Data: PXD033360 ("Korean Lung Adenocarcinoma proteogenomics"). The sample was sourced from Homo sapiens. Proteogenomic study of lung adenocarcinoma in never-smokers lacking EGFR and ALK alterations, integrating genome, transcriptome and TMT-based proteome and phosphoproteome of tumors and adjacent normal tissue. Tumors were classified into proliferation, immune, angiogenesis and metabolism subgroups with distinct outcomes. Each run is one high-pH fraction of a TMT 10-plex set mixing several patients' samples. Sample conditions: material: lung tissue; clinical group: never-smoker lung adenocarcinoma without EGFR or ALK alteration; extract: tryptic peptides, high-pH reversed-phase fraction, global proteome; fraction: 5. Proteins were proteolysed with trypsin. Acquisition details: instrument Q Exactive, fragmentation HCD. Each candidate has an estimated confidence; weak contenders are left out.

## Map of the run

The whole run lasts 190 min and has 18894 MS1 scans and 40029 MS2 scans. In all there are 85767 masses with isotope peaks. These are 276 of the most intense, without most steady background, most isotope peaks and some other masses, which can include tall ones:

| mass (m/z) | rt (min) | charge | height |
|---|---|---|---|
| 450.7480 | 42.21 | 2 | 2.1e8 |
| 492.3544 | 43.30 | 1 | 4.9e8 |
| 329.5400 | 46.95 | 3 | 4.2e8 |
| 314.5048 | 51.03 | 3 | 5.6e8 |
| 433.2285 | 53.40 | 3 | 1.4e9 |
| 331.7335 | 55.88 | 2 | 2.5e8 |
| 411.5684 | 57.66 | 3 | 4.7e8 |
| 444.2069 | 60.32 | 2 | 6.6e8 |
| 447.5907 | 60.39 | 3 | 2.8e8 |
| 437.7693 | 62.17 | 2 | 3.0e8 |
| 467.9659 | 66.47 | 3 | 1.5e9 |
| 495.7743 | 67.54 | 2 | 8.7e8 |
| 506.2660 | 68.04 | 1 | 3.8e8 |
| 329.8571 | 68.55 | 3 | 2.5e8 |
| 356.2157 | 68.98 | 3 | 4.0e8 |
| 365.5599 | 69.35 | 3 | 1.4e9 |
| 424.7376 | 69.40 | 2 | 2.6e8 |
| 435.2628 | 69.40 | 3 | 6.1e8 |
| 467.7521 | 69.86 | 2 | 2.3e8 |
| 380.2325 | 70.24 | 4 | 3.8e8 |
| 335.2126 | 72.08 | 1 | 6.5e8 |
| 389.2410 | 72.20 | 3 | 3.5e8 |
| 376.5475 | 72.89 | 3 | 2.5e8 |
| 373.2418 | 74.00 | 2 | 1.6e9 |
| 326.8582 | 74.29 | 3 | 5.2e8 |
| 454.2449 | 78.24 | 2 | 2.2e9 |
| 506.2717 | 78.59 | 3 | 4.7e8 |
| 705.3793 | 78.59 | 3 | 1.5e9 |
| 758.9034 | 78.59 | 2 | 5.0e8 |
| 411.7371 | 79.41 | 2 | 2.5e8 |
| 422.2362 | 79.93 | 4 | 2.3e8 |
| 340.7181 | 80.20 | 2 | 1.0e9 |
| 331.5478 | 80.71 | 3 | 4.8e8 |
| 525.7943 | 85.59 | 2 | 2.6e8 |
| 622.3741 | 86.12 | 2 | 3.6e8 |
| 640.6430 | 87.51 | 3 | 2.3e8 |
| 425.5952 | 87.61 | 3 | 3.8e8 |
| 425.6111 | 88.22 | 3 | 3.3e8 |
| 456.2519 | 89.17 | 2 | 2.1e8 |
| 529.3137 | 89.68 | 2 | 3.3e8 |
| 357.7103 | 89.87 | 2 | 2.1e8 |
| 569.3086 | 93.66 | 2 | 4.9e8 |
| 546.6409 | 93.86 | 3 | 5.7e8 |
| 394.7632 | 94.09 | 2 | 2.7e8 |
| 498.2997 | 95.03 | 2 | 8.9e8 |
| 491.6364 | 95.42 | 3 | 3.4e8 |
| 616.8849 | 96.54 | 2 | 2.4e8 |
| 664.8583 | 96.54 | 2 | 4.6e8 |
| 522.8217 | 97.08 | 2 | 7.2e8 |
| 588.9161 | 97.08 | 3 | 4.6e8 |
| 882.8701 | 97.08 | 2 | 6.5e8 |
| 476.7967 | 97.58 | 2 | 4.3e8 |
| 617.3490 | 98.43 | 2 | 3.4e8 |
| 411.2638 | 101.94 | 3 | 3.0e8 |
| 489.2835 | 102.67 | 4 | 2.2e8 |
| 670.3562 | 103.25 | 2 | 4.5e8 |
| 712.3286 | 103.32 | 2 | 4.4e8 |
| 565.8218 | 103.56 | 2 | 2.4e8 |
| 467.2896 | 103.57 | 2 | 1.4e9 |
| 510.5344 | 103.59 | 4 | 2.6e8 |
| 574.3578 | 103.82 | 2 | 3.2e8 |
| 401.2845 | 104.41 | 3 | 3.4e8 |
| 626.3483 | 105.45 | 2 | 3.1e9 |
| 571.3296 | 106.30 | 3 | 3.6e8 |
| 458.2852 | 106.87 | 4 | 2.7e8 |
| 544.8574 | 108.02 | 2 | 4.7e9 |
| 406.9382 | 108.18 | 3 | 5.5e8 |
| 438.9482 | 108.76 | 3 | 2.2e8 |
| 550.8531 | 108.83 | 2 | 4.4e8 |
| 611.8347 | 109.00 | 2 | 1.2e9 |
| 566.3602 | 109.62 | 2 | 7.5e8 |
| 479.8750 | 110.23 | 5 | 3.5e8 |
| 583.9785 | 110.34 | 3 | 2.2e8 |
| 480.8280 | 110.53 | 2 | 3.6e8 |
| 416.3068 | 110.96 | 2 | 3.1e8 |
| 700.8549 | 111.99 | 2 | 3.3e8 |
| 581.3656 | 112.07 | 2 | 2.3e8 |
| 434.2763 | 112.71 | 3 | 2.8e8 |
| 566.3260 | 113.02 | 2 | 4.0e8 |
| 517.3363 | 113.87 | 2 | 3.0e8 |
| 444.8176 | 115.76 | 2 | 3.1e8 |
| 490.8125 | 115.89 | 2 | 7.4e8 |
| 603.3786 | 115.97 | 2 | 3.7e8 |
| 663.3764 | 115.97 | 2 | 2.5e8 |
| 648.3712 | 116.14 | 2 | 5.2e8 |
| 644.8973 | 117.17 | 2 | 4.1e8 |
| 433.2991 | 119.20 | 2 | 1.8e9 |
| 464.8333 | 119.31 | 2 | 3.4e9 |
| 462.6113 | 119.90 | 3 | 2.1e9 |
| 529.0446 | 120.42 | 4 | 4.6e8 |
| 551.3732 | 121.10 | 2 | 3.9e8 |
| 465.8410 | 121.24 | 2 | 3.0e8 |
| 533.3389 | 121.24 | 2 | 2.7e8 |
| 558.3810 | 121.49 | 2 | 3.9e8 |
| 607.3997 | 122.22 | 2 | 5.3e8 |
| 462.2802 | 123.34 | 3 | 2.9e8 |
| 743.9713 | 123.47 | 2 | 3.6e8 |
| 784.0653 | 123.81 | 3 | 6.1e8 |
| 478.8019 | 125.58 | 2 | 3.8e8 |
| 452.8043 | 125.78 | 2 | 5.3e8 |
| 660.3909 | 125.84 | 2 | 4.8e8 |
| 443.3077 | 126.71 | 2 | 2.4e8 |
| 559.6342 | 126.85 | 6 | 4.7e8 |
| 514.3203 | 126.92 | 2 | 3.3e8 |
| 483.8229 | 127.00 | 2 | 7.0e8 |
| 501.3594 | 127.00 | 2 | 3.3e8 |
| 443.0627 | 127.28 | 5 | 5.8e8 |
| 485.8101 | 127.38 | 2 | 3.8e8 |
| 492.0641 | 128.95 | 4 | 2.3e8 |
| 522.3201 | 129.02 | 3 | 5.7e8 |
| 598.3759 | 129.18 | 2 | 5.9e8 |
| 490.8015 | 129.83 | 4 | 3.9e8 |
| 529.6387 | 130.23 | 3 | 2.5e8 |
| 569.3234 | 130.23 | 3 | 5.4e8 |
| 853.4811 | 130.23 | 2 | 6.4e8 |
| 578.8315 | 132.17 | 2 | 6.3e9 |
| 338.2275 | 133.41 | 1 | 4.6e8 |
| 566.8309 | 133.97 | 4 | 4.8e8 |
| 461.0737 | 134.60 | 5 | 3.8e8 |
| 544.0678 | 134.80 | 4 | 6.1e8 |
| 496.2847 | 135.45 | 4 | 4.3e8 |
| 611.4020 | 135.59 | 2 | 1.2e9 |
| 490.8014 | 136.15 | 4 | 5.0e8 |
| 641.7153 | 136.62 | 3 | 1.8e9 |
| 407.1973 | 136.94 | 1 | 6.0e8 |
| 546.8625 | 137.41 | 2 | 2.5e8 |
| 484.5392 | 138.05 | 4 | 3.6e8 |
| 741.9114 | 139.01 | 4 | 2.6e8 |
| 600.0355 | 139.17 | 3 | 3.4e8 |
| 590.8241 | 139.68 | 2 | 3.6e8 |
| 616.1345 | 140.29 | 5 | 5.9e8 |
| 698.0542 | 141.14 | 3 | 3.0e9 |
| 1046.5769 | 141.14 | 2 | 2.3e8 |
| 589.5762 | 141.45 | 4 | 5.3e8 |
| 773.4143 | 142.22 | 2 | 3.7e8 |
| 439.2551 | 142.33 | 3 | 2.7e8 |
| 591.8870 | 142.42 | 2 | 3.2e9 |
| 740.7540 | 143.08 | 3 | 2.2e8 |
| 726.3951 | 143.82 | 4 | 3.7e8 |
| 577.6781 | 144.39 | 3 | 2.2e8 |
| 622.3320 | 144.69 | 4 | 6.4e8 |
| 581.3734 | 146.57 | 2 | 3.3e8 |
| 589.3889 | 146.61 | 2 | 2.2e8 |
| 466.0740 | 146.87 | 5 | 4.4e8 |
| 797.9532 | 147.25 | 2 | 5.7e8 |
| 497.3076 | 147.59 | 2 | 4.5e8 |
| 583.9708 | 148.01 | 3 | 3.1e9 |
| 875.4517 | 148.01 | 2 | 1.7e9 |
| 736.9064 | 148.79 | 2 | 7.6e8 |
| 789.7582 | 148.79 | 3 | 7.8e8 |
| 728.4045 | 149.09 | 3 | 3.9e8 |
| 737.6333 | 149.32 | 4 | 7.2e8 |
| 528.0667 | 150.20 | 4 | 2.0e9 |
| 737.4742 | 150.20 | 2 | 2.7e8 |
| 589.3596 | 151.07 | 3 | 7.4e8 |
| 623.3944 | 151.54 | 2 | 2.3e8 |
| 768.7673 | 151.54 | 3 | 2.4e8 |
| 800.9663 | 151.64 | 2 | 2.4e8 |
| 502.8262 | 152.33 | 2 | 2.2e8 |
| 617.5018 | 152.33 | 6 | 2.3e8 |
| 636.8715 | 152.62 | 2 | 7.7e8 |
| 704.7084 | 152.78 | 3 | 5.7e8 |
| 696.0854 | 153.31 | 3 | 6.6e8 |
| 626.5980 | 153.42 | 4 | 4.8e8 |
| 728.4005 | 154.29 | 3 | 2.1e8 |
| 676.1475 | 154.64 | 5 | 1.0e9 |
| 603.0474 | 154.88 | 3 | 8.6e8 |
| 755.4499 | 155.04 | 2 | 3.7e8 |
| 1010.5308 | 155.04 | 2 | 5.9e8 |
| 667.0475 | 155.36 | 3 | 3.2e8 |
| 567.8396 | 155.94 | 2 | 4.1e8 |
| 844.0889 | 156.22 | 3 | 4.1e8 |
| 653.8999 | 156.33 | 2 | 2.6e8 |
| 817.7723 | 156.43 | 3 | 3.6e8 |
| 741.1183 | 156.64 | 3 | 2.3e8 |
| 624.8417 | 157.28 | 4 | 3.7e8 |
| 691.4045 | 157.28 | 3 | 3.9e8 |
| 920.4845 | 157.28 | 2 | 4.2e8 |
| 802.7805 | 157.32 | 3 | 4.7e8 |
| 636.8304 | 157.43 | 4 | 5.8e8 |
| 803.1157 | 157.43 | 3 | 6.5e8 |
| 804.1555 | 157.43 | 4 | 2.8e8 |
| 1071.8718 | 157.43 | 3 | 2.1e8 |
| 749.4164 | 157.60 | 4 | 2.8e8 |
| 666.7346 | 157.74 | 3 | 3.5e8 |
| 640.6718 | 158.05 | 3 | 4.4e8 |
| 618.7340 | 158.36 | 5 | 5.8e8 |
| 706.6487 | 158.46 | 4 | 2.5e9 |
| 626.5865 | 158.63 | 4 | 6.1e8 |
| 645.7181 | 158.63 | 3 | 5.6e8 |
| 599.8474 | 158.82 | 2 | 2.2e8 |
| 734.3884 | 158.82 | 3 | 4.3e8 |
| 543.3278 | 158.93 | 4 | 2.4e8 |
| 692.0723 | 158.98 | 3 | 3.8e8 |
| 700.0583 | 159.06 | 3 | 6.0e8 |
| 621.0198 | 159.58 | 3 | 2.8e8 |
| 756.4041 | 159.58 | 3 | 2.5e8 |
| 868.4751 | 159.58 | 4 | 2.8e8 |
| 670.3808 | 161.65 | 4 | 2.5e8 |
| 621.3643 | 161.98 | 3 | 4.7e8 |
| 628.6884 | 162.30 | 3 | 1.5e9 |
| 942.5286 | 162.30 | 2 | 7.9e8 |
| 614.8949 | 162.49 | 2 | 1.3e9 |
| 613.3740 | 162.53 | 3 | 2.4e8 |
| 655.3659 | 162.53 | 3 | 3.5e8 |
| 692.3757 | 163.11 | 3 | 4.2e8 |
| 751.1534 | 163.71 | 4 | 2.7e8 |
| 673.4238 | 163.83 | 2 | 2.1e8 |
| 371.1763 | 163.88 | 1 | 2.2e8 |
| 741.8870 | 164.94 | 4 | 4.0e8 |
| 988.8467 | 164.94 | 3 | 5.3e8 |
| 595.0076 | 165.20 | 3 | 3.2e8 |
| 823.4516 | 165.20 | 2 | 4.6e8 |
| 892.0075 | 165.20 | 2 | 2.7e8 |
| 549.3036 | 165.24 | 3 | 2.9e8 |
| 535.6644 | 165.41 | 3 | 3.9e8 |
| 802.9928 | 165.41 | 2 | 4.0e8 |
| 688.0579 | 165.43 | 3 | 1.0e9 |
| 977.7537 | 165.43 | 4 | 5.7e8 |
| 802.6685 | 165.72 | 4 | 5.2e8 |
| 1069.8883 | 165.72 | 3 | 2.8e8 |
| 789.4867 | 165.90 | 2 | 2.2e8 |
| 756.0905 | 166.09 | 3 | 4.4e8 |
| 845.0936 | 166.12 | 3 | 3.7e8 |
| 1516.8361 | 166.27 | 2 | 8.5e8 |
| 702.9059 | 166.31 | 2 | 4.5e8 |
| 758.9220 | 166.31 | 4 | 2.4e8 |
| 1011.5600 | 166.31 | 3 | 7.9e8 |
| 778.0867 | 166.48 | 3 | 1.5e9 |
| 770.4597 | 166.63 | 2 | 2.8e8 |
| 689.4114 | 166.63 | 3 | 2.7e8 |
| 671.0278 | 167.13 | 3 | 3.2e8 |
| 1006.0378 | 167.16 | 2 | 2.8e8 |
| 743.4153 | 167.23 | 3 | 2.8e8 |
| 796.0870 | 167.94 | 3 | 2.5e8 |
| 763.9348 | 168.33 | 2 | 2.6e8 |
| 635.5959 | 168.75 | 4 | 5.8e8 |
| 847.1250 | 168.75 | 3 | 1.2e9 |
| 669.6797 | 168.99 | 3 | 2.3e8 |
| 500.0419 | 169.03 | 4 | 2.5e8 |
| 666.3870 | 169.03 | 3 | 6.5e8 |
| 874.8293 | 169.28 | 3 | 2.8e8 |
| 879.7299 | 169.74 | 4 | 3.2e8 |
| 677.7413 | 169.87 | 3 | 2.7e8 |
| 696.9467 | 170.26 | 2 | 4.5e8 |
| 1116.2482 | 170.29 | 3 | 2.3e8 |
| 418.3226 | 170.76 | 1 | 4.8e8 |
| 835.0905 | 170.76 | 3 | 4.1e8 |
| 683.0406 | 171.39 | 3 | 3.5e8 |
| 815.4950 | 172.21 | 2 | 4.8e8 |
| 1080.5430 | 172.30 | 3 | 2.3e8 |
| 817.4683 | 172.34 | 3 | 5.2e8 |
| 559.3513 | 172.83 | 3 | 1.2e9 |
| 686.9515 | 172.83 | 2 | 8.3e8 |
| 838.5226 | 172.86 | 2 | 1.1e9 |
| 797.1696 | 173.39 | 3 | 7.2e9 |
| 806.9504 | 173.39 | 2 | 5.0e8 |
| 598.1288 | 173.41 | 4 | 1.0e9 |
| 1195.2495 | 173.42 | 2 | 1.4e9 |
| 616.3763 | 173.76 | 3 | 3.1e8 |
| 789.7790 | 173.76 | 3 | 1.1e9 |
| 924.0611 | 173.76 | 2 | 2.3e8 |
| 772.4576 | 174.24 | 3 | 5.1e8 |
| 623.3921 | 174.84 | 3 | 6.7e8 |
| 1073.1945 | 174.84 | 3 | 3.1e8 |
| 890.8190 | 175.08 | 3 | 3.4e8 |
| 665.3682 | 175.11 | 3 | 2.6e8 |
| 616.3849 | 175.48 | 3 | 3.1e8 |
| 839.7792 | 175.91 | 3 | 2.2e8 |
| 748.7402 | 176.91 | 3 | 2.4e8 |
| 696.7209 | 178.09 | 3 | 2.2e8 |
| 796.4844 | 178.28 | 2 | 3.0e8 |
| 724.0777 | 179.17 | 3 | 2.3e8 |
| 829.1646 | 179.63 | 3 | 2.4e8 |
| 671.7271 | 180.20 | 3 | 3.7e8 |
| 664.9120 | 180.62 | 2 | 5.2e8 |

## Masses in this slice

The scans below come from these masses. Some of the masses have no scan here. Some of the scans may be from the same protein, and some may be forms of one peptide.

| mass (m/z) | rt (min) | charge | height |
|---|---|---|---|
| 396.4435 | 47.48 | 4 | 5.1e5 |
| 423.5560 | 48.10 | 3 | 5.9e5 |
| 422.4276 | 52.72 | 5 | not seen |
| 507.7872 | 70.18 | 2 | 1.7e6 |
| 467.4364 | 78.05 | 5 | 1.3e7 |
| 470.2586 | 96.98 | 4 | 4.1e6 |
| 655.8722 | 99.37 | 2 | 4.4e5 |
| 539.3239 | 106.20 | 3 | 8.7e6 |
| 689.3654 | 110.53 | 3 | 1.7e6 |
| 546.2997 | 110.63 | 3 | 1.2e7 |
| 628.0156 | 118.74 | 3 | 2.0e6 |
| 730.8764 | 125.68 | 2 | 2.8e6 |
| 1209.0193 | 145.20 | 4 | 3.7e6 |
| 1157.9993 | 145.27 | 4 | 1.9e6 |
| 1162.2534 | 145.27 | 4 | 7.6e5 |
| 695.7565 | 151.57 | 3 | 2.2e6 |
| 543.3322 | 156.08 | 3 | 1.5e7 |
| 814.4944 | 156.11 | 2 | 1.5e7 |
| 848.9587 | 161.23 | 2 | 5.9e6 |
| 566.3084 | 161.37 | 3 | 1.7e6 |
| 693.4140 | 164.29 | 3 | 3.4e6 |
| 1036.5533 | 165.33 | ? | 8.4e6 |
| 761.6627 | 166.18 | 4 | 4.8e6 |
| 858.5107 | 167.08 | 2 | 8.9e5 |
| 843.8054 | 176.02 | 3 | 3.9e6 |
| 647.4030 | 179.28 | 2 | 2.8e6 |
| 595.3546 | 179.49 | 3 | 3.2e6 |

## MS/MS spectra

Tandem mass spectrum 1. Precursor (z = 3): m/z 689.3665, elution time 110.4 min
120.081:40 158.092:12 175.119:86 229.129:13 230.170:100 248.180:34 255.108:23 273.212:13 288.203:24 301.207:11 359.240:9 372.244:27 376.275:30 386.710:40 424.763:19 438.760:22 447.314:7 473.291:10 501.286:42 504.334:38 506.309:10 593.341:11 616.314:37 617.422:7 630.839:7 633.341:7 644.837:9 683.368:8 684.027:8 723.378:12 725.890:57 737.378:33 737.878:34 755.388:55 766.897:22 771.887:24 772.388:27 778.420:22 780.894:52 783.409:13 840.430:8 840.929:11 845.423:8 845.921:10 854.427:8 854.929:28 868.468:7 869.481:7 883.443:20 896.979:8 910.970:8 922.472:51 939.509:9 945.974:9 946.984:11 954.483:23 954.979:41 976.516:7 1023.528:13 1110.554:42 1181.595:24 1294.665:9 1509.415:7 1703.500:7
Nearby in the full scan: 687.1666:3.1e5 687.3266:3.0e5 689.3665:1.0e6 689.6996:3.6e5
Rank 1: (+229.16)-AAEDRLASTGSGQSFLAR
Match probability: 99%
Next best: none in contention
Peak labels: 175.119: y1, 359.240: y3, 506.309: y4, 593.341: y5, 778.420: y7, 922.472: y9, 1023.528: y10, 1110.554: y11, 1181.595: y12, 1294.665: y13, 725.890: y14++, 783.409: y15++, 883.443: y17++, 301.207: b1, 372.244: b2, 501.286: b3, 616.314: b4, 386.710: b5++, 644.837: b11++, 737.378: b13++, 780.894: b14++, 854.427: b15++, 910.970: b16++, 158.092: y1-NH3, 229.129: y2-NH3, 755.388: b5-NH3, 868.468: b6-NH3, 939.509: b7-NH3, 771.887: b14-H2O++, 845.423: b15-H2O++, 845.921: b15-NH3++, 273.212: a1, 473.291: a3, 683.368: parent-H2O+++, 120.081: imm F, 230.170: cleaved tag, 737.878: b13++ 13C, 772.388: b14-H2O++ 13C

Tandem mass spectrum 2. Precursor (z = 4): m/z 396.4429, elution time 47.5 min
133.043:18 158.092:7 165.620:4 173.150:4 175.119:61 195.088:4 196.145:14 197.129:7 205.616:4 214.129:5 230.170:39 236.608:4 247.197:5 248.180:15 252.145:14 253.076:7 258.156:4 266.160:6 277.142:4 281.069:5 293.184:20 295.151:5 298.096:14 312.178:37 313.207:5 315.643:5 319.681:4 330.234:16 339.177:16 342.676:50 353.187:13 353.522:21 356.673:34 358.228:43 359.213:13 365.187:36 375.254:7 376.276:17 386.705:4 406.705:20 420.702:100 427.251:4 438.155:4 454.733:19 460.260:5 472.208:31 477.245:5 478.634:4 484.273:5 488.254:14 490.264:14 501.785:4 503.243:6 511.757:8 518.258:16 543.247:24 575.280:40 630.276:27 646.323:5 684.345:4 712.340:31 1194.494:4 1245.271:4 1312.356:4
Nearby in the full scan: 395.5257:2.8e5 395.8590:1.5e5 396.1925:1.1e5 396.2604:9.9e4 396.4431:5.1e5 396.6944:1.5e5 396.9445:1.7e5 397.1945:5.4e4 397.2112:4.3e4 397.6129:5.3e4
Rank 1: (+229.16)-QC(+57.02)GHQISAC(+57.02)HR
Match probability: 99%
Next best: none in contention
Peak labels: 175.119: y1, 312.178: y2, 472.208: y3, 236.608: y3++, 543.247: y4, 630.276: y5, 315.643: y5++, 358.228: b1, 518.258: b2, 575.280: b3, 712.340: b4, 356.673: b4++, 420.702: b5++, 477.245: b6++, 158.092: y1-NH3, 295.151: y2-NH3, 511.757: b7-H2O++, 330.234: a1, 490.264: a2, 684.345: a4, 195.088: int(GH), 298.096: int(C(+57.02)H), 133.043: imm C(cam), 230.170: cleaved tag

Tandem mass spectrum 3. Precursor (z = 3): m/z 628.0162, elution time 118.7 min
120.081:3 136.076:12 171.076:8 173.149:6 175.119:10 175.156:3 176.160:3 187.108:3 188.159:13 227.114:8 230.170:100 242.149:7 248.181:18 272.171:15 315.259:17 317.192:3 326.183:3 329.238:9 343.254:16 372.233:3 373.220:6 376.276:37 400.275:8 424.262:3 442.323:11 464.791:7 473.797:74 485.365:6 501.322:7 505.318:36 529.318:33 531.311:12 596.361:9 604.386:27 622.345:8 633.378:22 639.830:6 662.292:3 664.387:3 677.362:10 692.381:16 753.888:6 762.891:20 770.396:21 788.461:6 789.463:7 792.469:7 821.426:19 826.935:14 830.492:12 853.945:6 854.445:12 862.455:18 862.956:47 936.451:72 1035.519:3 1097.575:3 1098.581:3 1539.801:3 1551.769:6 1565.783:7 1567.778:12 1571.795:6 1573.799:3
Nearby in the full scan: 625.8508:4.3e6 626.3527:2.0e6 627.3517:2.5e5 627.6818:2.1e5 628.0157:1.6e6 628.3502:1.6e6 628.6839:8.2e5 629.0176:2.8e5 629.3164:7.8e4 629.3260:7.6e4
Rank 1: (+229.16)-LGEYEDVSRVEK(+229.16)
Match probability: 99%
Next best: none in contention
Peak labels: 376.276: y1, 505.318: y2, 604.386: y3, 424.262: y5++, 473.797: y6++, 531.311: y7++, 677.362: y9++, 770.396: y11++, 343.254: b1, 400.275: b2, 529.318: b3, 692.381: b4, 821.426: b5, 936.451: b6, 1035.519: b7, 639.830: b9++, 753.888: b11++, 372.233: y4-NH3++, 830.492: y5-NH3, 464.791: y6-H2O++, 315.259: a1, 501.322: a3, 664.387: a4, 622.345: parent-NH3+++, 187.108: int(VS), 136.076: imm Y, 230.170: cleaved tag

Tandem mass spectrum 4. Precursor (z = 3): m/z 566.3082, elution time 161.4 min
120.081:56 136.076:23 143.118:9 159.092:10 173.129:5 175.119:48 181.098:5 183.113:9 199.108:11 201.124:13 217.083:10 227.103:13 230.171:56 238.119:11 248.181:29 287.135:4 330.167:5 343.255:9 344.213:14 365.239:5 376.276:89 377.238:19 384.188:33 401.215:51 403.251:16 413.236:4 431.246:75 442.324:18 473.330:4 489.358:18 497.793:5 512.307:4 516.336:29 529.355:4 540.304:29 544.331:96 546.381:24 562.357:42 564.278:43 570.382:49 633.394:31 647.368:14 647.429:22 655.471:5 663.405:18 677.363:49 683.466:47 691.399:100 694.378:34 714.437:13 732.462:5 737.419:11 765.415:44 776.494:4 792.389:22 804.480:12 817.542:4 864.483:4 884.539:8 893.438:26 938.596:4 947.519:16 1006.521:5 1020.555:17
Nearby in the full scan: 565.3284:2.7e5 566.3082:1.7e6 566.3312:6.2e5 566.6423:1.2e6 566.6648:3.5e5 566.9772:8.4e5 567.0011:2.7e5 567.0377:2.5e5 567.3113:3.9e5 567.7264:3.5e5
Rank 1: (+229.16)-NSLFLTDLYPER
Match probability: 99%
Next best: none in contention
Peak labels: 175.119: y1, 401.215: y3, 564.278: y4, 677.363: y5, 792.389: y6, 893.438: y7, 1006.521: y8, 344.213: b1, 431.246: b2, 544.331: b3, 691.399: b4, 804.480: b5, 1020.555: b7, 287.135: y2-NH3, 384.188: y3-NH3, 413.236: b2-H2O, 403.251: a2, 516.336: a3, 663.405: a4, 173.129: int(SL-CO), 183.113: int(SL-H2O), 199.108: int(PE-CO), 201.124: int(SL), 217.083: int(TD), 227.103: int(PE), 330.167: int(LTD), 120.081: imm F, 136.076: imm Y, 230.171: cleaved tag

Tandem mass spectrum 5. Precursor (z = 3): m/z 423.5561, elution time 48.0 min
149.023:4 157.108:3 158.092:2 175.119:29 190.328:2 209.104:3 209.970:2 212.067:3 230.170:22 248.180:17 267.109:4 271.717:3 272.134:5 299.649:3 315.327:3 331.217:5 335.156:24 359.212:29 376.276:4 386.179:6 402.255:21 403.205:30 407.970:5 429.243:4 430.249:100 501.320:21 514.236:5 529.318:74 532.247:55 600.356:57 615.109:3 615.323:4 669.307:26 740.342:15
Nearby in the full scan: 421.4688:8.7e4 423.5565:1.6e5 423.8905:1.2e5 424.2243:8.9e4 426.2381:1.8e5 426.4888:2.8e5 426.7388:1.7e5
Rank 1: (+229.16)-EAVAHENNR
Match probability: 99%
Next best: none in contention
Peak labels: 175.119: y1, 403.205: y3, 532.247: y4, 669.307: y5, 335.156: y5++, 740.342: y6, 359.212: b1, 430.249: b2, 529.318: b3, 600.356: b4, 157.108: y1-H2O, 158.092: y1-NH3, 272.134: y2-NH3, 386.179: y3-NH3, 514.236: y4-H2O, 331.217: a1, 402.255: a2, 501.320: a3, 209.104: int(AH), 267.109: int(HE), 230.170: cleaved tag

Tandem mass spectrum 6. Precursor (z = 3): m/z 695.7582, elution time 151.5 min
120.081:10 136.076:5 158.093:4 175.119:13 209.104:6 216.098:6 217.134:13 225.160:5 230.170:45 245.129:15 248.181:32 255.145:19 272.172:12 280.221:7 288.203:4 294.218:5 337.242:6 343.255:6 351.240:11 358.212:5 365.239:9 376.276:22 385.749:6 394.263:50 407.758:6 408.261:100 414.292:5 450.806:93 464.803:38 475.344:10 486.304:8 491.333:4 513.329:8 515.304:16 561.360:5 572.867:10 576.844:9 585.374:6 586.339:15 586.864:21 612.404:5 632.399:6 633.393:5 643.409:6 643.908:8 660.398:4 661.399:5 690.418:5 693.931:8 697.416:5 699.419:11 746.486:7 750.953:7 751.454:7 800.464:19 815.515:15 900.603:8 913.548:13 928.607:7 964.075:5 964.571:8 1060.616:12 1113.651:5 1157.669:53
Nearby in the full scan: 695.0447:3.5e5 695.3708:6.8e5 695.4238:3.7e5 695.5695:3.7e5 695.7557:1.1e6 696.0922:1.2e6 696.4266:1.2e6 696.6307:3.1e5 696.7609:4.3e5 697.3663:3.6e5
Rank 1: (+229.16)-K(+229.16)NNLPFLTNVTLPR
Match probability: 99%
Next best: none in contention
Peak labels: 175.119: y1, 272.172: y2, 486.304: y4, 585.374: y5, 699.419: y6, 800.464: y7, 913.548: y8, 1060.616: y9, 1157.669: y10, 294.218: b1++, 351.240: b2++, 815.515: b3, 408.261: b3++, 928.607: b4, 464.803: b4++, 513.329: b5++, 586.864: b6++, 643.409: b7++, 693.931: b8++, 750.953: b9++, 158.093: y1-NH3, 255.145: y2-NH3, 900.603: a4, 216.098: int(TN), 217.134: int(PF-CO), 245.129: int(PF), 358.212: int(LPF), 120.081: imm F, 230.170: cleaved tag, 643.908: b7++ 13C, 751.454: b9++ 13C

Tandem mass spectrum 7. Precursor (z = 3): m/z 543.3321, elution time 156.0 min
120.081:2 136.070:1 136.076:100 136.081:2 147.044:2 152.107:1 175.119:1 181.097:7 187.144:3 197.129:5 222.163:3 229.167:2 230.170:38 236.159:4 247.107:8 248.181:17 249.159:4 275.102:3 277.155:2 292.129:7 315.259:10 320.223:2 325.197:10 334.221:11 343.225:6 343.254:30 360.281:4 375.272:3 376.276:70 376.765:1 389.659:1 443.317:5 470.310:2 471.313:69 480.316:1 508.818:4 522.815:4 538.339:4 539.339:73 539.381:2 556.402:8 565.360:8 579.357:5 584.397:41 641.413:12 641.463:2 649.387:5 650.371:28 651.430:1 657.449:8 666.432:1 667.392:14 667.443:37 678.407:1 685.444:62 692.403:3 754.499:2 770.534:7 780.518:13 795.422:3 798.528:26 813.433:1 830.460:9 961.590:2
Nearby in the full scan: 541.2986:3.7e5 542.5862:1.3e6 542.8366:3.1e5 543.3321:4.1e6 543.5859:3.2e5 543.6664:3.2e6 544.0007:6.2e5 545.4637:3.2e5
Rank 1: (+229.16)-LQLTLYQYK(+229.16)
Match probability: 99%
Next best: none in contention
Peak labels: 376.276: y1, 539.339: y2, 667.392: y3, 830.460: y4, 343.254: b1, 471.313: b2, 584.397: b3, 685.444: b4, 798.528: b5, 961.590: b6, 649.387: y3-H2O, 650.371: y3-NH3, 813.433: y4-NH3, 780.518: b5-H2O, 315.259: a1, 443.317: a2, 556.402: a3, 657.449: a4, 770.534: a5, 249.159: int(LY-CO), 277.155: int(LY), 292.129: int(YQ), 136.076: imm Y, 230.170: cleaved tag

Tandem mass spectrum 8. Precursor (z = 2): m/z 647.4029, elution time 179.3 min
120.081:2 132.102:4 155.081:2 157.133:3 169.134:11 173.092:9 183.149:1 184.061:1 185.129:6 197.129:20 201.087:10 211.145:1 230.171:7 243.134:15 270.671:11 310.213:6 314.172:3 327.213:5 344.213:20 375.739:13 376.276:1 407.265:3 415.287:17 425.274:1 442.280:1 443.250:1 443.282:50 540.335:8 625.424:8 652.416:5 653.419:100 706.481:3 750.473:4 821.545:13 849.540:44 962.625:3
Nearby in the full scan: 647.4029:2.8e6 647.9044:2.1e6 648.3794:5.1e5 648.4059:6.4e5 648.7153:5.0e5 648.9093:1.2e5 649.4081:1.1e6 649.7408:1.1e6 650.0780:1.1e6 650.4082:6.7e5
Rank 1: (+229.16)-NVPLPVIAEL
Match probability: 99%
Next best: none in contention
Peak labels: 132.102: y1, 344.213: b1, 443.282: b2, 540.335: b3, 653.419: b4, 750.473: b5, 849.540: b6, 962.625: b7, 243.134: y2-H2O, 314.172: y3-H2O, 425.274: b2-H2O, 415.287: a2, 625.424: a4, 821.545: a6, 157.133: int(IA-CO), 169.134: int(VP-CO), 173.092: int(AE-CO), 183.149: int(PL-CO), 185.129: int(IA), 197.129: int(VP), 201.087: int(AE), 211.145: int(PL), 310.213: int(VPL), 407.265: int(VPLP), 230.171: cleaved tag

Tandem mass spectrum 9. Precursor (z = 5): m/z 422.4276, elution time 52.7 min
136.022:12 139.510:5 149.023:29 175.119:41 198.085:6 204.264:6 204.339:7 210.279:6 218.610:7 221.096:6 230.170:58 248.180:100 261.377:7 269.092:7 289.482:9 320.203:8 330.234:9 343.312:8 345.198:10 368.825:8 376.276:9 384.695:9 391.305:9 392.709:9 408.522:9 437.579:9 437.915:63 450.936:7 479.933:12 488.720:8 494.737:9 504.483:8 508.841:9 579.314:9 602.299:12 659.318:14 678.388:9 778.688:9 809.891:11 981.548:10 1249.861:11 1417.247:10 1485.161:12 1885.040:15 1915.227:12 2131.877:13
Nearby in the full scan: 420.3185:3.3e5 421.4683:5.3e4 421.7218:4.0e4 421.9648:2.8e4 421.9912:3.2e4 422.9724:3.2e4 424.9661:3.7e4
Rank 1: none found

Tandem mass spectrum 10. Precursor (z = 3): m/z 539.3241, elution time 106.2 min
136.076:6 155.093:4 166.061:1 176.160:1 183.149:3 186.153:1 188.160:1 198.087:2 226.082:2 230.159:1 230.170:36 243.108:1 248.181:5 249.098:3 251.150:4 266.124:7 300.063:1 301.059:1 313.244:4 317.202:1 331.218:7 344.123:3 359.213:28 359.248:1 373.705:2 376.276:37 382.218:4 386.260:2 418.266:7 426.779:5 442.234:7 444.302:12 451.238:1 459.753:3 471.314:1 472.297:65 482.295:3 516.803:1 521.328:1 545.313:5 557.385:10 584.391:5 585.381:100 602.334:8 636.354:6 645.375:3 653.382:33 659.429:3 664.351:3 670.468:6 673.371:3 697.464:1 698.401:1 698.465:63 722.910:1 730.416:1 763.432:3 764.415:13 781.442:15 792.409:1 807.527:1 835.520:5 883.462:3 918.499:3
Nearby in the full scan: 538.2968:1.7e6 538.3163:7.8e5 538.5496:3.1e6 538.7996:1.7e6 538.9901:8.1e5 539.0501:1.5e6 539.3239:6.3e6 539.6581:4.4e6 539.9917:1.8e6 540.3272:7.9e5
Rank 1: (+229.16)-EIIIHQNYK(+229.16)
Match probability: 99%
Next best: none in contention
Peak labels: 376.276: y1, 653.382: y3, 781.442: y4, 918.499: y5, 459.753: y5++, 359.213: b1, 472.297: b2, 585.381: b3, 698.465: b4, 835.520: b5, 418.266: b5++, 482.295: b6++, 359.248: y1-NH3, 521.328: y2-H2O, 636.354: y3-NH3, 763.432: y4-H2O, 764.415: y4-NH3, 451.238: y5-NH3++, 331.218: a1, 444.302: a2, 557.385: a3, 670.468: a4, 807.527: a5, 243.108: int(QN), 251.150: int(IH), 266.124: int(HQ), 136.076: imm Y, 230.170: cleaved tag

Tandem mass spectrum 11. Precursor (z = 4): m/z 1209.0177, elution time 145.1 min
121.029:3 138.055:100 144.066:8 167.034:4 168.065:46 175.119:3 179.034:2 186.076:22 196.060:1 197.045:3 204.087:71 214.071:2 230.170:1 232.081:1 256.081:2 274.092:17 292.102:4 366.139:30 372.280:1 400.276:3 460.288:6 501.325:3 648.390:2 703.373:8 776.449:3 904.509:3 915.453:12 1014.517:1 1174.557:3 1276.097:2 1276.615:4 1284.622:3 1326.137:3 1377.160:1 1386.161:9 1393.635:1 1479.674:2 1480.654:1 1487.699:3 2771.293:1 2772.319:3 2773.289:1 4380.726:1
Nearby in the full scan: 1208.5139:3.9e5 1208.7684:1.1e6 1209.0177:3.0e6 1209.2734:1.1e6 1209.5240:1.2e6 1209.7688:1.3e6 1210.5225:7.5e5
Rank 1: (+229.16)-GLTFQQNASSMC(+57.02)VPDQDTAIR, glycosylated (about 2264 Da of glycan, composition uncertain), taking the precursor as the M+1 isotope peak
Match probability: 90%
Next best: none in contention
Peak labels: 175.119: y1, 460.288: y4, 703.373: y6, 915.453: y8, 1014.517: y9, 1174.557: y10, 400.276: b2, 501.325: b3, 648.390: b4, 776.449: b5, 904.509: b6, 372.280: a2, 138.055: HexNAc fragment oxonium, 144.066: HexNAc fragment oxonium, 168.065: HexNAc-2H2O oxonium, 186.076: HexNAc-H2O oxonium, 204.087: HexNAc oxonium, 366.139: HexHexNAc oxonium, 1284.622: Y0++, 1386.161: Y1++, 1487.699: Y2++, 230.170: cleaved tag

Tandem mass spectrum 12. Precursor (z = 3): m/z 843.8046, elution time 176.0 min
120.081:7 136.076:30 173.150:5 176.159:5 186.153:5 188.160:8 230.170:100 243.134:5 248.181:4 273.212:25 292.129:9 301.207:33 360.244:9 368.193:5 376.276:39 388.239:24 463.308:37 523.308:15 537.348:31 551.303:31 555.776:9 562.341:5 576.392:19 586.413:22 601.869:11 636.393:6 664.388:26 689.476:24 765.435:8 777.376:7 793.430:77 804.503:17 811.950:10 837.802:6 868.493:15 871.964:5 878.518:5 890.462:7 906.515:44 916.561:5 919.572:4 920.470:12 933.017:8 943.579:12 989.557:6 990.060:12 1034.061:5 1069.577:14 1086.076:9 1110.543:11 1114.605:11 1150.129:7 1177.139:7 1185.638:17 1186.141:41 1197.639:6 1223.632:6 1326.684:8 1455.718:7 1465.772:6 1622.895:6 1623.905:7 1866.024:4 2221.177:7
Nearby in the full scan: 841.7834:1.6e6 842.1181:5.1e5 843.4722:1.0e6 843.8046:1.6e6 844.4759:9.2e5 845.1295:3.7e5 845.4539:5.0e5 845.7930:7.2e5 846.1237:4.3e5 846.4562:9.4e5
Rank 1: (+229.16)-ASYLEIYQEEIRDLLSK(+229.16) as its M+1 isotope
Match probability: 99%
Next best: none in contention
Peak labels: 376.276: y1, 463.308: y2, 576.392: y3, 689.476: y4, 804.503: y5, 537.348: y7++, 601.869: y8++, 1622.895: y11, 811.950: y11++, 868.493: y12++, 933.017: y13++, 989.557: y14++, 1114.605: y16++, 301.207: b1, 388.239: b2, 551.303: b3, 664.388: b4, 793.430: b5, 906.515: b6, 1069.577: b7, 1197.639: b8, 1326.684: b9, 1455.718: b10, 920.470: b13++, 943.579: y6-NH3, 273.212: a1, 360.244: a2, 523.308: a3, 636.393: a4, 765.435: a5, 878.518: a6, 837.802: parent-NH3+++, 243.134: int(LE), 292.129: int(YQ), 136.076: imm Y, 230.170: cleaved tag, 990.060: y14++ 13C, 1623.905: y11 13C

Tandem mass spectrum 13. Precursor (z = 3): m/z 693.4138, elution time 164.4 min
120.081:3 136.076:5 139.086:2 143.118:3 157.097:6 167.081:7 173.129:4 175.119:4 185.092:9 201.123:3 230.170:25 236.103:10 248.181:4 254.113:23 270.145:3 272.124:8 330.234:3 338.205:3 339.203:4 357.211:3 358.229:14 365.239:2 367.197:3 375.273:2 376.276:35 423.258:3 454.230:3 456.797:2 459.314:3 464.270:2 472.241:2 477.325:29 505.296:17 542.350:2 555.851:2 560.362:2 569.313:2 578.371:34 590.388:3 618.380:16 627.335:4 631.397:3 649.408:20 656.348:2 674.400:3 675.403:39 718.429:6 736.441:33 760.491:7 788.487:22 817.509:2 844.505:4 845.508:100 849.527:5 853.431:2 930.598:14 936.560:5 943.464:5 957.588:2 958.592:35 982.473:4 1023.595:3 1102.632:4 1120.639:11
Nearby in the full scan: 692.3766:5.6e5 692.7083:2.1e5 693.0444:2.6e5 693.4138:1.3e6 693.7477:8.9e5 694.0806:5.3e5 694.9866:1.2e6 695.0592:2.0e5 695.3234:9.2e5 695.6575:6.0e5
Rank 1: (+229.16)-QFLGLGIPSSLSATTK(+229.16)
Match probability: 99%
Next best: none in contention
Peak labels: 376.276: y1, 477.325: y2, 578.371: y3, 649.408: y4, 736.441: y5, 849.527: y6, 936.560: y7, 1023.595: y8, 1120.639: y9, 358.229: b1, 505.296: b2, 618.380: b3, 675.403: b4, 788.487: b5, 845.508: b6, 958.592: b7, 459.314: y2-H2O, 560.362: y3-H2O, 631.397: y4-H2O, 718.429: y5-H2O, 1102.632: y9-H2O, 330.234: a1, 590.388: a3, 760.491: a5, 817.509: a6, 930.598: a7, 157.097: int(PS-CO), 167.081: int(PS-H2O), 173.129: int(SL-CO), 185.092: int(PS), 201.123: int(SL), 254.113: int(PSS-H2O), 272.124: int(PSS), 472.241: int(PSSLS), 120.081: imm F, 230.170: cleaved tag

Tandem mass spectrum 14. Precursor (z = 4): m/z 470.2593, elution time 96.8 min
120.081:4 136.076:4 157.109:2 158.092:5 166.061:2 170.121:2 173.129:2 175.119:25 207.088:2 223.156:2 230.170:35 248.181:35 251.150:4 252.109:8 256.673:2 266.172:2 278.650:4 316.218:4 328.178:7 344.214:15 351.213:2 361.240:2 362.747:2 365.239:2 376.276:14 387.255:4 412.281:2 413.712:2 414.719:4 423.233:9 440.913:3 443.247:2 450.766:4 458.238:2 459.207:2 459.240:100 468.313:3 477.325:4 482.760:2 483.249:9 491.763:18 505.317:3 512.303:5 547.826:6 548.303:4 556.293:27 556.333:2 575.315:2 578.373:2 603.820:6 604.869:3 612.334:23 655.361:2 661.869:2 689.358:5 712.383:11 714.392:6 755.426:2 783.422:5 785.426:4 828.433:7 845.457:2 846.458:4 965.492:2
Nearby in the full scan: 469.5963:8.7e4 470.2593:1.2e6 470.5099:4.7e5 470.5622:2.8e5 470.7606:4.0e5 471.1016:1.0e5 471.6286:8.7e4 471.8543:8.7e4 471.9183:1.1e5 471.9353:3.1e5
Rank 1: (+229.16)-NDPVGAIHNAESLRR
Match probability: 99%
Next best: none in contention
Peak labels: 175.119: y1, 266.172: y4++, 845.457: y7, 423.233: y7++, 491.763: y8++, 328.178: y8+++, 548.303: y9++, 612.334: y11++, 661.869: y12++, 344.214: b1, 459.240: b2, 556.293: b3, 655.361: b4, 712.383: b5, 783.422: b6, 157.109: y1-H2O, 158.092: y1-NH3, 714.392: y6-NH3, 828.433: y7-NH3, 414.719: y7-NH3++, 965.492: y8-NH3, 482.760: y8-H2O++, 483.249: y8-NH3++, 575.315: y10-NH3++, 603.820: y11-NH3++, 316.218: a1, 755.426: a6, 223.156: int(IH-CO), 251.150: int(IH), 252.109: int(HN), 230.170: cleaved tag

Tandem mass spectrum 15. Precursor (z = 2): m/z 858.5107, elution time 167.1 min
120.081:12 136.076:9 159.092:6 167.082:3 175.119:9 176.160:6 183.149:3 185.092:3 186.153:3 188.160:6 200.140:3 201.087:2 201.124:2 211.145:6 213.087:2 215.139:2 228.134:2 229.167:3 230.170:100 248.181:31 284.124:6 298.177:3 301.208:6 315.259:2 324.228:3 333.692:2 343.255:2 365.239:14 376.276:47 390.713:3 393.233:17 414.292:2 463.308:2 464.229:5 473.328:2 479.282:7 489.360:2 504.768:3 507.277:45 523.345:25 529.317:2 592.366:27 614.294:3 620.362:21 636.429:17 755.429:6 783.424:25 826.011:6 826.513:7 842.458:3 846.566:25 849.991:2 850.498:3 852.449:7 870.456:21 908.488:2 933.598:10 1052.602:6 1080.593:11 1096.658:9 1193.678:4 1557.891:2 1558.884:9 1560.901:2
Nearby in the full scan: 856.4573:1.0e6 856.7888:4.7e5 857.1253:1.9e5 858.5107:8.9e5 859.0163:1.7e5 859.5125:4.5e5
Rank 1: (+229.16)-YNIYSPLLFK(+229.16)
Match probability: 99%
Next best: none in contention
Peak labels: 376.276: y1, 523.345: y2, 636.429: y3, 846.566: y5, 933.598: y6, 1096.658: y7, 393.233: b1, 507.277: b2, 620.362: b3, 783.424: b4, 870.456: b5, 1080.593: b7, 1193.678: b8, 852.449: b5-H2O, 365.239: a1, 479.282: a2, 592.366: a3, 755.429: a4, 842.458: a5, 1052.602: a7, 849.991: parent-NH3++, 167.082: int(SP-H2O), 183.149: int(PL-CO), 185.092: int(SP), 200.140: int(NI-CO), 211.145: int(PL), 228.134: int(NI), 298.177: int(SPL), 324.228: int(PLL), 120.081: imm F, 136.076: imm Y, 230.170: cleaved tag, 850.498: parent-NH3++ 13C

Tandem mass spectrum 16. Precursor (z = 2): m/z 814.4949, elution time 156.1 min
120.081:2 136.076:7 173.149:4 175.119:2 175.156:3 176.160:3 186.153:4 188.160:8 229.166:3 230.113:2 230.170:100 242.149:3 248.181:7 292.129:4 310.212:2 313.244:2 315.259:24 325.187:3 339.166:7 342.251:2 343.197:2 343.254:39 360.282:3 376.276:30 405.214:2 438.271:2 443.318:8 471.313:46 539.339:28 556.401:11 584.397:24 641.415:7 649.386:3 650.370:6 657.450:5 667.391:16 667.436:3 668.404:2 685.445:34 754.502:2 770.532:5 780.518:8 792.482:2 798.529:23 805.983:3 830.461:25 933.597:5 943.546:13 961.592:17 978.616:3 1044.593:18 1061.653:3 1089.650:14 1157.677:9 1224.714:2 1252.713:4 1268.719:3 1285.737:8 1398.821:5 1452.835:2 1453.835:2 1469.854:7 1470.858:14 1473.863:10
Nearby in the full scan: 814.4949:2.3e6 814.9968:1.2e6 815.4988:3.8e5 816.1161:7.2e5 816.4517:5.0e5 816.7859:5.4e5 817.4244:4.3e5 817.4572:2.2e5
Same neutral mass as scan 7, in a different charge state and at about the same time. Recurring here: that scan's b3, b4, b5, b6, y1, y2, y3 and y4.
Rank 1: (+229.16)-LQLTLYQYK(+229.16)
Match probability: 99%
Next best: none in contention
Peak labels: 376.276: y1, 539.339: y2, 667.391: y3, 830.461: y4, 943.546: y5, 1044.593: y6, 1157.677: y7, 1285.737: y8, 343.254: b1, 471.313: b2, 584.397: b3, 685.445: b4, 798.529: b5, 961.592: b6, 1089.650: b7, 1252.713: b8, 649.386: y3-H2O, 650.370: y3-NH3, 1268.719: y8-NH3, 667.436: b4-H2O, 780.518: b5-H2O, 315.259: a1, 443.318: a2, 556.401: a3, 657.450: a4, 770.532: a5, 933.597: a6, 1061.653: a7, 1224.714: a8, 805.983: parent-NH3++, 242.149: int(QL), 292.129: int(YQ), 325.187: int(QLT-H2O), 343.197: int(QLT), 405.214: int(LYQ), 136.076: imm Y, 230.170: cleaved tag

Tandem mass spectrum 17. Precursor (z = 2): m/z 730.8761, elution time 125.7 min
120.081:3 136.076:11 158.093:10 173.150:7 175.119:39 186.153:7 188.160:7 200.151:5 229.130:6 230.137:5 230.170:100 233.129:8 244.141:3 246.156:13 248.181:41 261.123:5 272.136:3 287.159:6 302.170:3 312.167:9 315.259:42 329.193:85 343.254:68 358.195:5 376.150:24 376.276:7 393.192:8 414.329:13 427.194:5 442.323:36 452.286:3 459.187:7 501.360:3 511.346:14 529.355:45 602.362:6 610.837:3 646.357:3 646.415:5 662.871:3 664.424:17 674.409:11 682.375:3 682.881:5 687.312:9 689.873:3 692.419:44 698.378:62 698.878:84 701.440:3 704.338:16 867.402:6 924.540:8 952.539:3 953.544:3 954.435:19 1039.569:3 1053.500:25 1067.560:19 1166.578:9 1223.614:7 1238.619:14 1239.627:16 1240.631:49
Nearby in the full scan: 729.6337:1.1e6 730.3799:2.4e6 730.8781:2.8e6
Rank 1: (+229.16)-LVSYPYDM(+15.99)AR as its M+1 isotope
Match probability: 99%
Next best: none in contention
Peak labels: 175.119: y1, 246.156: y2, 393.192: y3, 343.254: b1, 442.323: b2, 529.355: b3, 692.419: b4, 952.539: b6, 1067.560: b7, 158.093: y1-NH3, 229.130: y2-NH3, 329.193: y3-CH4SO, 704.338: y6-CH4SO, 867.402: y7-CH4SO, 954.435: y8-CH4SO, 1053.500: y9-CH4SO, 511.346: b3-H2O, 674.409: b4-H2O, 315.259: a1, 414.329: a2, 501.360: a3, 664.424: a4, 924.540: a6, 1039.569: a7, 698.378: parent-CH4SO++, 376.150: int(PYD), 136.076: imm Y, 230.170: cleaved tag, 698.878: parent-CH4SO++ 13C, 953.544: b6 13C

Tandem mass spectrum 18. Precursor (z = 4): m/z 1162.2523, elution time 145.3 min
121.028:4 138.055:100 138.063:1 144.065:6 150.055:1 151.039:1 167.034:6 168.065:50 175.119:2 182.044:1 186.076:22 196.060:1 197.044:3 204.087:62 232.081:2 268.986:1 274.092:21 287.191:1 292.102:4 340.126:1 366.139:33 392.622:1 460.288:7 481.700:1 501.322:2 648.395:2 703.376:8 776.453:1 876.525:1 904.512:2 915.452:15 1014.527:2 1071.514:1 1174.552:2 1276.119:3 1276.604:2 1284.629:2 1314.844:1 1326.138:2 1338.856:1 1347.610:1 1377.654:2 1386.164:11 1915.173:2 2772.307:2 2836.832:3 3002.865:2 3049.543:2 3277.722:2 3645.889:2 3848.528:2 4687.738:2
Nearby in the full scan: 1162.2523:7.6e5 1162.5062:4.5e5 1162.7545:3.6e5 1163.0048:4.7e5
Rank 1: (+229.16)-GLTFQQN(+2075.73)ASSMC(+57.02)VPDQDTAIR as its M+2 isotope
Match probability: 90%
Next best: none in contention
Peak labels: 175.119: y1, 460.288: y4, 703.376: y6, 915.452: y8, 1014.527: y9, 1174.552: y10, 287.191: b1, 501.322: b3, 648.395: b4, 776.453: b5, 904.512: b6, 1377.654: b11-NH3, 138.055: HexNAc fragment oxonium, 144.065: HexNAc fragment oxonium, 168.065: HexNAc-2H2O oxonium, 186.076: HexNAc-H2O oxonium, 204.087: HexNAc oxonium, 274.092: NeuAc-H2O oxonium, 292.102: NeuAc oxonium, 366.139: HexHexNAc oxonium, 1284.629: Y0++, 1386.164: Y1++

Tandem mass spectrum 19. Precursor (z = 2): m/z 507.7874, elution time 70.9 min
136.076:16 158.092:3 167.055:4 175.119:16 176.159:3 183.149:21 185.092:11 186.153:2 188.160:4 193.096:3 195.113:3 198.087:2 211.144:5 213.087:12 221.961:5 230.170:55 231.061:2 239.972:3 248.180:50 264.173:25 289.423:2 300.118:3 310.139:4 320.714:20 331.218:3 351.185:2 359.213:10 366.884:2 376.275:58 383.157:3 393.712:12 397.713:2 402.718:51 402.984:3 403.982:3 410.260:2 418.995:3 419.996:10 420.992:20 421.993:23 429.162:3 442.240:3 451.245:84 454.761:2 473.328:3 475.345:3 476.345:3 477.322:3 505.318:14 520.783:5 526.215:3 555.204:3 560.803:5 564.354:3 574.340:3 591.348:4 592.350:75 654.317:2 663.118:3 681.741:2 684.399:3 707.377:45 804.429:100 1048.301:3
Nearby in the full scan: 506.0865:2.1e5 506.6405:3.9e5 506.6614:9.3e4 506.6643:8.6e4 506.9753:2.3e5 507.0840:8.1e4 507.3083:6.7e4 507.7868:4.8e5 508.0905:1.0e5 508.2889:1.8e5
Rank 1: unidentified

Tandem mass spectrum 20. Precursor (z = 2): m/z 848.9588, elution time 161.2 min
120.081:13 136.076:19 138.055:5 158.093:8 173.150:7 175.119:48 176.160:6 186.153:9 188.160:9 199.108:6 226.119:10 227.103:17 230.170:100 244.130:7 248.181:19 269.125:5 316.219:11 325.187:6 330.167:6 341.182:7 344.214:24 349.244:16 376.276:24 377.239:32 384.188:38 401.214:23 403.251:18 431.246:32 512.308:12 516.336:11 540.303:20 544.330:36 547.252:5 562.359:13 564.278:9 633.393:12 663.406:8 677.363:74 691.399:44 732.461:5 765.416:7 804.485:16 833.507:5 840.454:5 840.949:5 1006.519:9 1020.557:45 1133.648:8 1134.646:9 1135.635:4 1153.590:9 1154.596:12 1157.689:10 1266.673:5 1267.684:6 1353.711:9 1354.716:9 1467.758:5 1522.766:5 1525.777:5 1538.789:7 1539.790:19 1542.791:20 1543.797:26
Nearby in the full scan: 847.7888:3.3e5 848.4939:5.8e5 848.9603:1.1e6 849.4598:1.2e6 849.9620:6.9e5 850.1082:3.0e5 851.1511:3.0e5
Same neutral mass as scan 4, at another charge and at about the same time. Shared peaks include scan 4's b4, b5, b7, y1, y3, y4, y5 and y8.
Rank 1: (+229.16)-NSLFLTDLYPER
Match probability: 99%
Next best: none in contention
Peak labels: 175.119: y1, 401.214: y3, 564.278: y4, 677.363: y5, 1006.519: y8, 1153.590: y9, 1266.673: y10, 1353.711: y11, 344.214: b1, 431.246: b2, 544.330: b3, 691.399: b4, 804.485: b5, 1020.557: b7, 1133.648: b8, 158.093: y1-NH3, 384.188: y3-NH3, 547.252: y4-NH3, 316.219: a1, 403.251: a2, 516.336: a3, 663.406: a4, 840.454: parent-NH3++, 199.108: int(PE-CO), 227.103: int(PE), 330.167: int(LTD), 120.081: imm F, 136.076: imm Y, 230.170: cleaved tag, 840.949: parent-NH3++ 13C, 1134.646: b8 13C, 1154.596: y9 13C, 1267.684: y10 13C, 1354.716: y11 13C

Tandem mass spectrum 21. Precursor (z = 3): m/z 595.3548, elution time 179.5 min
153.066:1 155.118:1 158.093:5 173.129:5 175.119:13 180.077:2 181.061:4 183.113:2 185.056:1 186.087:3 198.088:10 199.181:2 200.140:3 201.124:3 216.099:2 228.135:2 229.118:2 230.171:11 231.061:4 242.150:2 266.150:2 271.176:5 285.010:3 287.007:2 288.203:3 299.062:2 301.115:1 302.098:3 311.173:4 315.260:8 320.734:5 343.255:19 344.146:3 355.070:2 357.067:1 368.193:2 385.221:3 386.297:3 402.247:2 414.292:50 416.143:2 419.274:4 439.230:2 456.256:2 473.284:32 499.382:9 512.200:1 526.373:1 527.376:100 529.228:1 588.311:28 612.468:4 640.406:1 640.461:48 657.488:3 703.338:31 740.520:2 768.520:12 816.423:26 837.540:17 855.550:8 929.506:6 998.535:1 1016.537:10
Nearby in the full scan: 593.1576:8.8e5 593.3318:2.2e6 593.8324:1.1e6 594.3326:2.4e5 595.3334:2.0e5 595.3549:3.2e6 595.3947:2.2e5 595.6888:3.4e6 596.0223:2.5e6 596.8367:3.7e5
Rank 1: (+229.16)-IALLQSLLDDANLR
Match probability: 99%
Next best: none in contention
Peak labels: 175.119: y1, 288.203: y2, 402.247: y3, 473.284: y4, 588.311: y5, 703.338: y6, 816.423: y7, 929.506: y8, 1016.537: y9, 343.255: b1, 414.292: b2, 527.376: b3, 640.461: b4, 768.520: b5, 855.550: b6, 158.093: y1-NH3, 271.176: y2-NH3, 385.221: y3-NH3, 456.256: y4-NH3, 998.535: y9-H2O, 837.540: b6-H2O, 315.260: a1, 386.297: a2, 499.382: a3, 612.468: a4, 740.520: a5, 173.129: int(SL-CO), 183.113: int(SL-H2O), 186.087: int(AN), 198.088: int(QS-H2O), 200.140: int(NL-CO), 201.124: int(SL), 216.099: int(QS), 228.135: int(NL), 229.118: int(LD), 231.061: int(DD), 242.150: int(LQ), 301.115: int(DAN), 302.098: int(DDA), 344.146: int(LDD), 416.143: int(DDAN), 230.171: cleaved tag

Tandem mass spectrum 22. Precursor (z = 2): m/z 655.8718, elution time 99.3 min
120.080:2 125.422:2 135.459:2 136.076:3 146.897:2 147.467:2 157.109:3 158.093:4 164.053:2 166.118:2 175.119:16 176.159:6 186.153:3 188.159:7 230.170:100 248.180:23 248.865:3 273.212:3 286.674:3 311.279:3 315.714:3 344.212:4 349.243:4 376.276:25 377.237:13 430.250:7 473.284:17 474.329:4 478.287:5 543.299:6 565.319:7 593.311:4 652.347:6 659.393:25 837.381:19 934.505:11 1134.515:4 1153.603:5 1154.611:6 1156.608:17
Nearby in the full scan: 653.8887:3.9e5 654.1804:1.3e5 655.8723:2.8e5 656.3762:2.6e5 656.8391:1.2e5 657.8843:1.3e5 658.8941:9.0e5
Rank 1: (+229.16)-FTSSPGEK(+229.16)
Match probability: 60%
Next best: none in contention
Peak labels: 376.276: y1, 659.393: y4, 934.505: y7, 377.237: b1, 478.287: b2, 565.319: b3, 652.347: b4, 349.243: a1, 120.080: imm F, 230.170: cleaved tag

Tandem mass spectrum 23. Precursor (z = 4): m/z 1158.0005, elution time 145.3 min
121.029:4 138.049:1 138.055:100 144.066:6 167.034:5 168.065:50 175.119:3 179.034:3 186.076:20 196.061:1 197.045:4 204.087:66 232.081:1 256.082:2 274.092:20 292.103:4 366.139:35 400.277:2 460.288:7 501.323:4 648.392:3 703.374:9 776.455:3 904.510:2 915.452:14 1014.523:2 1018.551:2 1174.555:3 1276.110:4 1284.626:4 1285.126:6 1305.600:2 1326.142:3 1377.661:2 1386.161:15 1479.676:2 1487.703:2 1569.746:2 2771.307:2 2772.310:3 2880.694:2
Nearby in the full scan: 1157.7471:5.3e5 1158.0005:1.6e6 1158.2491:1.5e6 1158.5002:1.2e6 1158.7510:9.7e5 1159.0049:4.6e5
Rank 1: (+229.16)-GLTFQQNASSMC(+57.02)VPDQDTAIR with an N-glycan of about 2061 Da, composition not settled
Match probability: 90%
Next best: none in contention
Peak labels: 175.119: y1, 460.288: y4, 703.374: y6, 915.452: y8, 1014.523: y9, 1174.555: y10, 1305.600: y11, 400.277: b2, 501.323: b3, 648.392: b4, 776.455: b5, 904.510: b6, 1018.551: b7, 1377.661: b11-NH3, 138.055: HexNAc fragment oxonium, 144.066: HexNAc fragment oxonium, 168.065: HexNAc-2H2O oxonium, 186.076: HexNAc-H2O oxonium, 204.087: HexNAc oxonium, 366.139: HexHexNAc oxonium, 1284.626: Y0++, 1386.161: Y1++, 1487.703: Y2++, 2771.307: Y1, 1285.126: Y0++ 13C, 2772.310: Y1 13C

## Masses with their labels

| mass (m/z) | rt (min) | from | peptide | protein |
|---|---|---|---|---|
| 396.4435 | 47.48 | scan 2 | (+229.16)-QC(+57.02)GHQISAC(+57.02)HR | KLKB1 |
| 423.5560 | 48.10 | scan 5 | (+229.16)-EAVAHENNR | NAPG |
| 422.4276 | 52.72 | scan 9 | unassigned | - |
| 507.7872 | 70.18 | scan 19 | unassigned | - |
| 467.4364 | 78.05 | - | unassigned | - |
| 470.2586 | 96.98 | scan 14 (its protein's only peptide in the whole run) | (+229.16)-NDPVGAIHNAESLRR | BCS1L (rests on one peptide) |
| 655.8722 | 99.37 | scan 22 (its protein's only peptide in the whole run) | (+229.16)-FTSSPGEK(+229.16) (uncertain) | POGLUT2, if the peptide is right (rests on one peptide) |
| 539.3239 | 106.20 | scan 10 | (+229.16)-EIIIHQNYK(+229.16) | KLKB1 |
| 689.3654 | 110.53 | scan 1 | (+229.16)-AAEDRLASTGSGQSFLAR | HOOK3 |
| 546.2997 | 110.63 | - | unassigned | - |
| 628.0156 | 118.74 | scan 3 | (+229.16)-LGEYEDVSRVEK(+229.16) | TBCB |
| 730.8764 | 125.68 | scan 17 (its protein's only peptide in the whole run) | (+229.16)-LVSYPYDM(+15.99)AR as its M+1 isotope | AEBP1 (rests on one peptide) |
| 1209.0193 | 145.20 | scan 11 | (+229.16)-GLTFQQNASSMC(+57.02)VPDQDTAIR carrying about 2264 Da of N-glycan of unsettled composition, taking the precursor as the M+1 isotope peak | IGHM (or a close relative) |
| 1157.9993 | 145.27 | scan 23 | (+229.16)-GLTFQQNASSMC(+57.02)VPDQDTAIR with an N-glycan of about 2061 Da, composition not settled | IGHM (or a close relative) |
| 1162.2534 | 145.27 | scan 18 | (+229.16)-GLTFQQN(+2075.73)ASSMC(+57.02)VPDQDTAIR as its M+2 isotope | IGHM (or a close relative) |
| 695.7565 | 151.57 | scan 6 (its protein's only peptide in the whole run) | (+229.16)-K(+229.16)NNLPFLTNVTLPR | LPGAT1 (rests on one peptide) |
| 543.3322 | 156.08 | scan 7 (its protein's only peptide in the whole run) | (+229.16)-LQLTLYQYK(+229.16) | PTGES2 (rests on one peptide) |
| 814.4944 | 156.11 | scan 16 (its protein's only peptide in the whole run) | (+229.16)-LQLTLYQYK(+229.16) | PTGES2 (rests on one peptide) |
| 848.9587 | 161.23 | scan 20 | (+229.16)-NSLFLTDLYPER | SEPTIN2 |
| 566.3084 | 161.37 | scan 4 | (+229.16)-NSLFLTDLYPER | SEPTIN2 |
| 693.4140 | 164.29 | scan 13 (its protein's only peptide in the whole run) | (+229.16)-QFLGLGIPSSLSATTK(+229.16) | WDFY4 (rests on one peptide) |
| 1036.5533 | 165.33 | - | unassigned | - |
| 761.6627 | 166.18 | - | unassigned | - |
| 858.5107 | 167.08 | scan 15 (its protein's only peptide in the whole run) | (+229.16)-YNIYSPLLFK(+229.16) | ELP4 (rests on one peptide) |
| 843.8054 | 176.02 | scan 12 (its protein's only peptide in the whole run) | (+229.16)-ASYLEIYQEEIRDLLSK(+229.16) as its M+1 isotope | KIF3B (or a close relative) (rests on one peptide) |
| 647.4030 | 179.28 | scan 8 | (+229.16)-NVPLPVIAEL | IGHM (or a close relative) |
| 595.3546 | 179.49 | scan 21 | (+229.16)-IALLQSLLDDANLR | HOOK3 |

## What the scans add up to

- Scans 1 and 21: 2 peptides of Protein Hook homolog 3 (HOOK3, Q86VS8). These scans cover residues 489-502 and 680-697 of its 718 residues.
- Scans 2 and 10: 2 peptides of Plasma kallikrein (KLKB1, P03952). These scans cover residues 103-113 and 468-476 of its 638 residues.
- Scans 8, 11, 18 and 23: 2 peptides of Immunoglobulin heavy constant mu (IGHM, P01871). These scans cover residues 100-109 and 203-223 of its 474 residues. Each could also come from a close relative.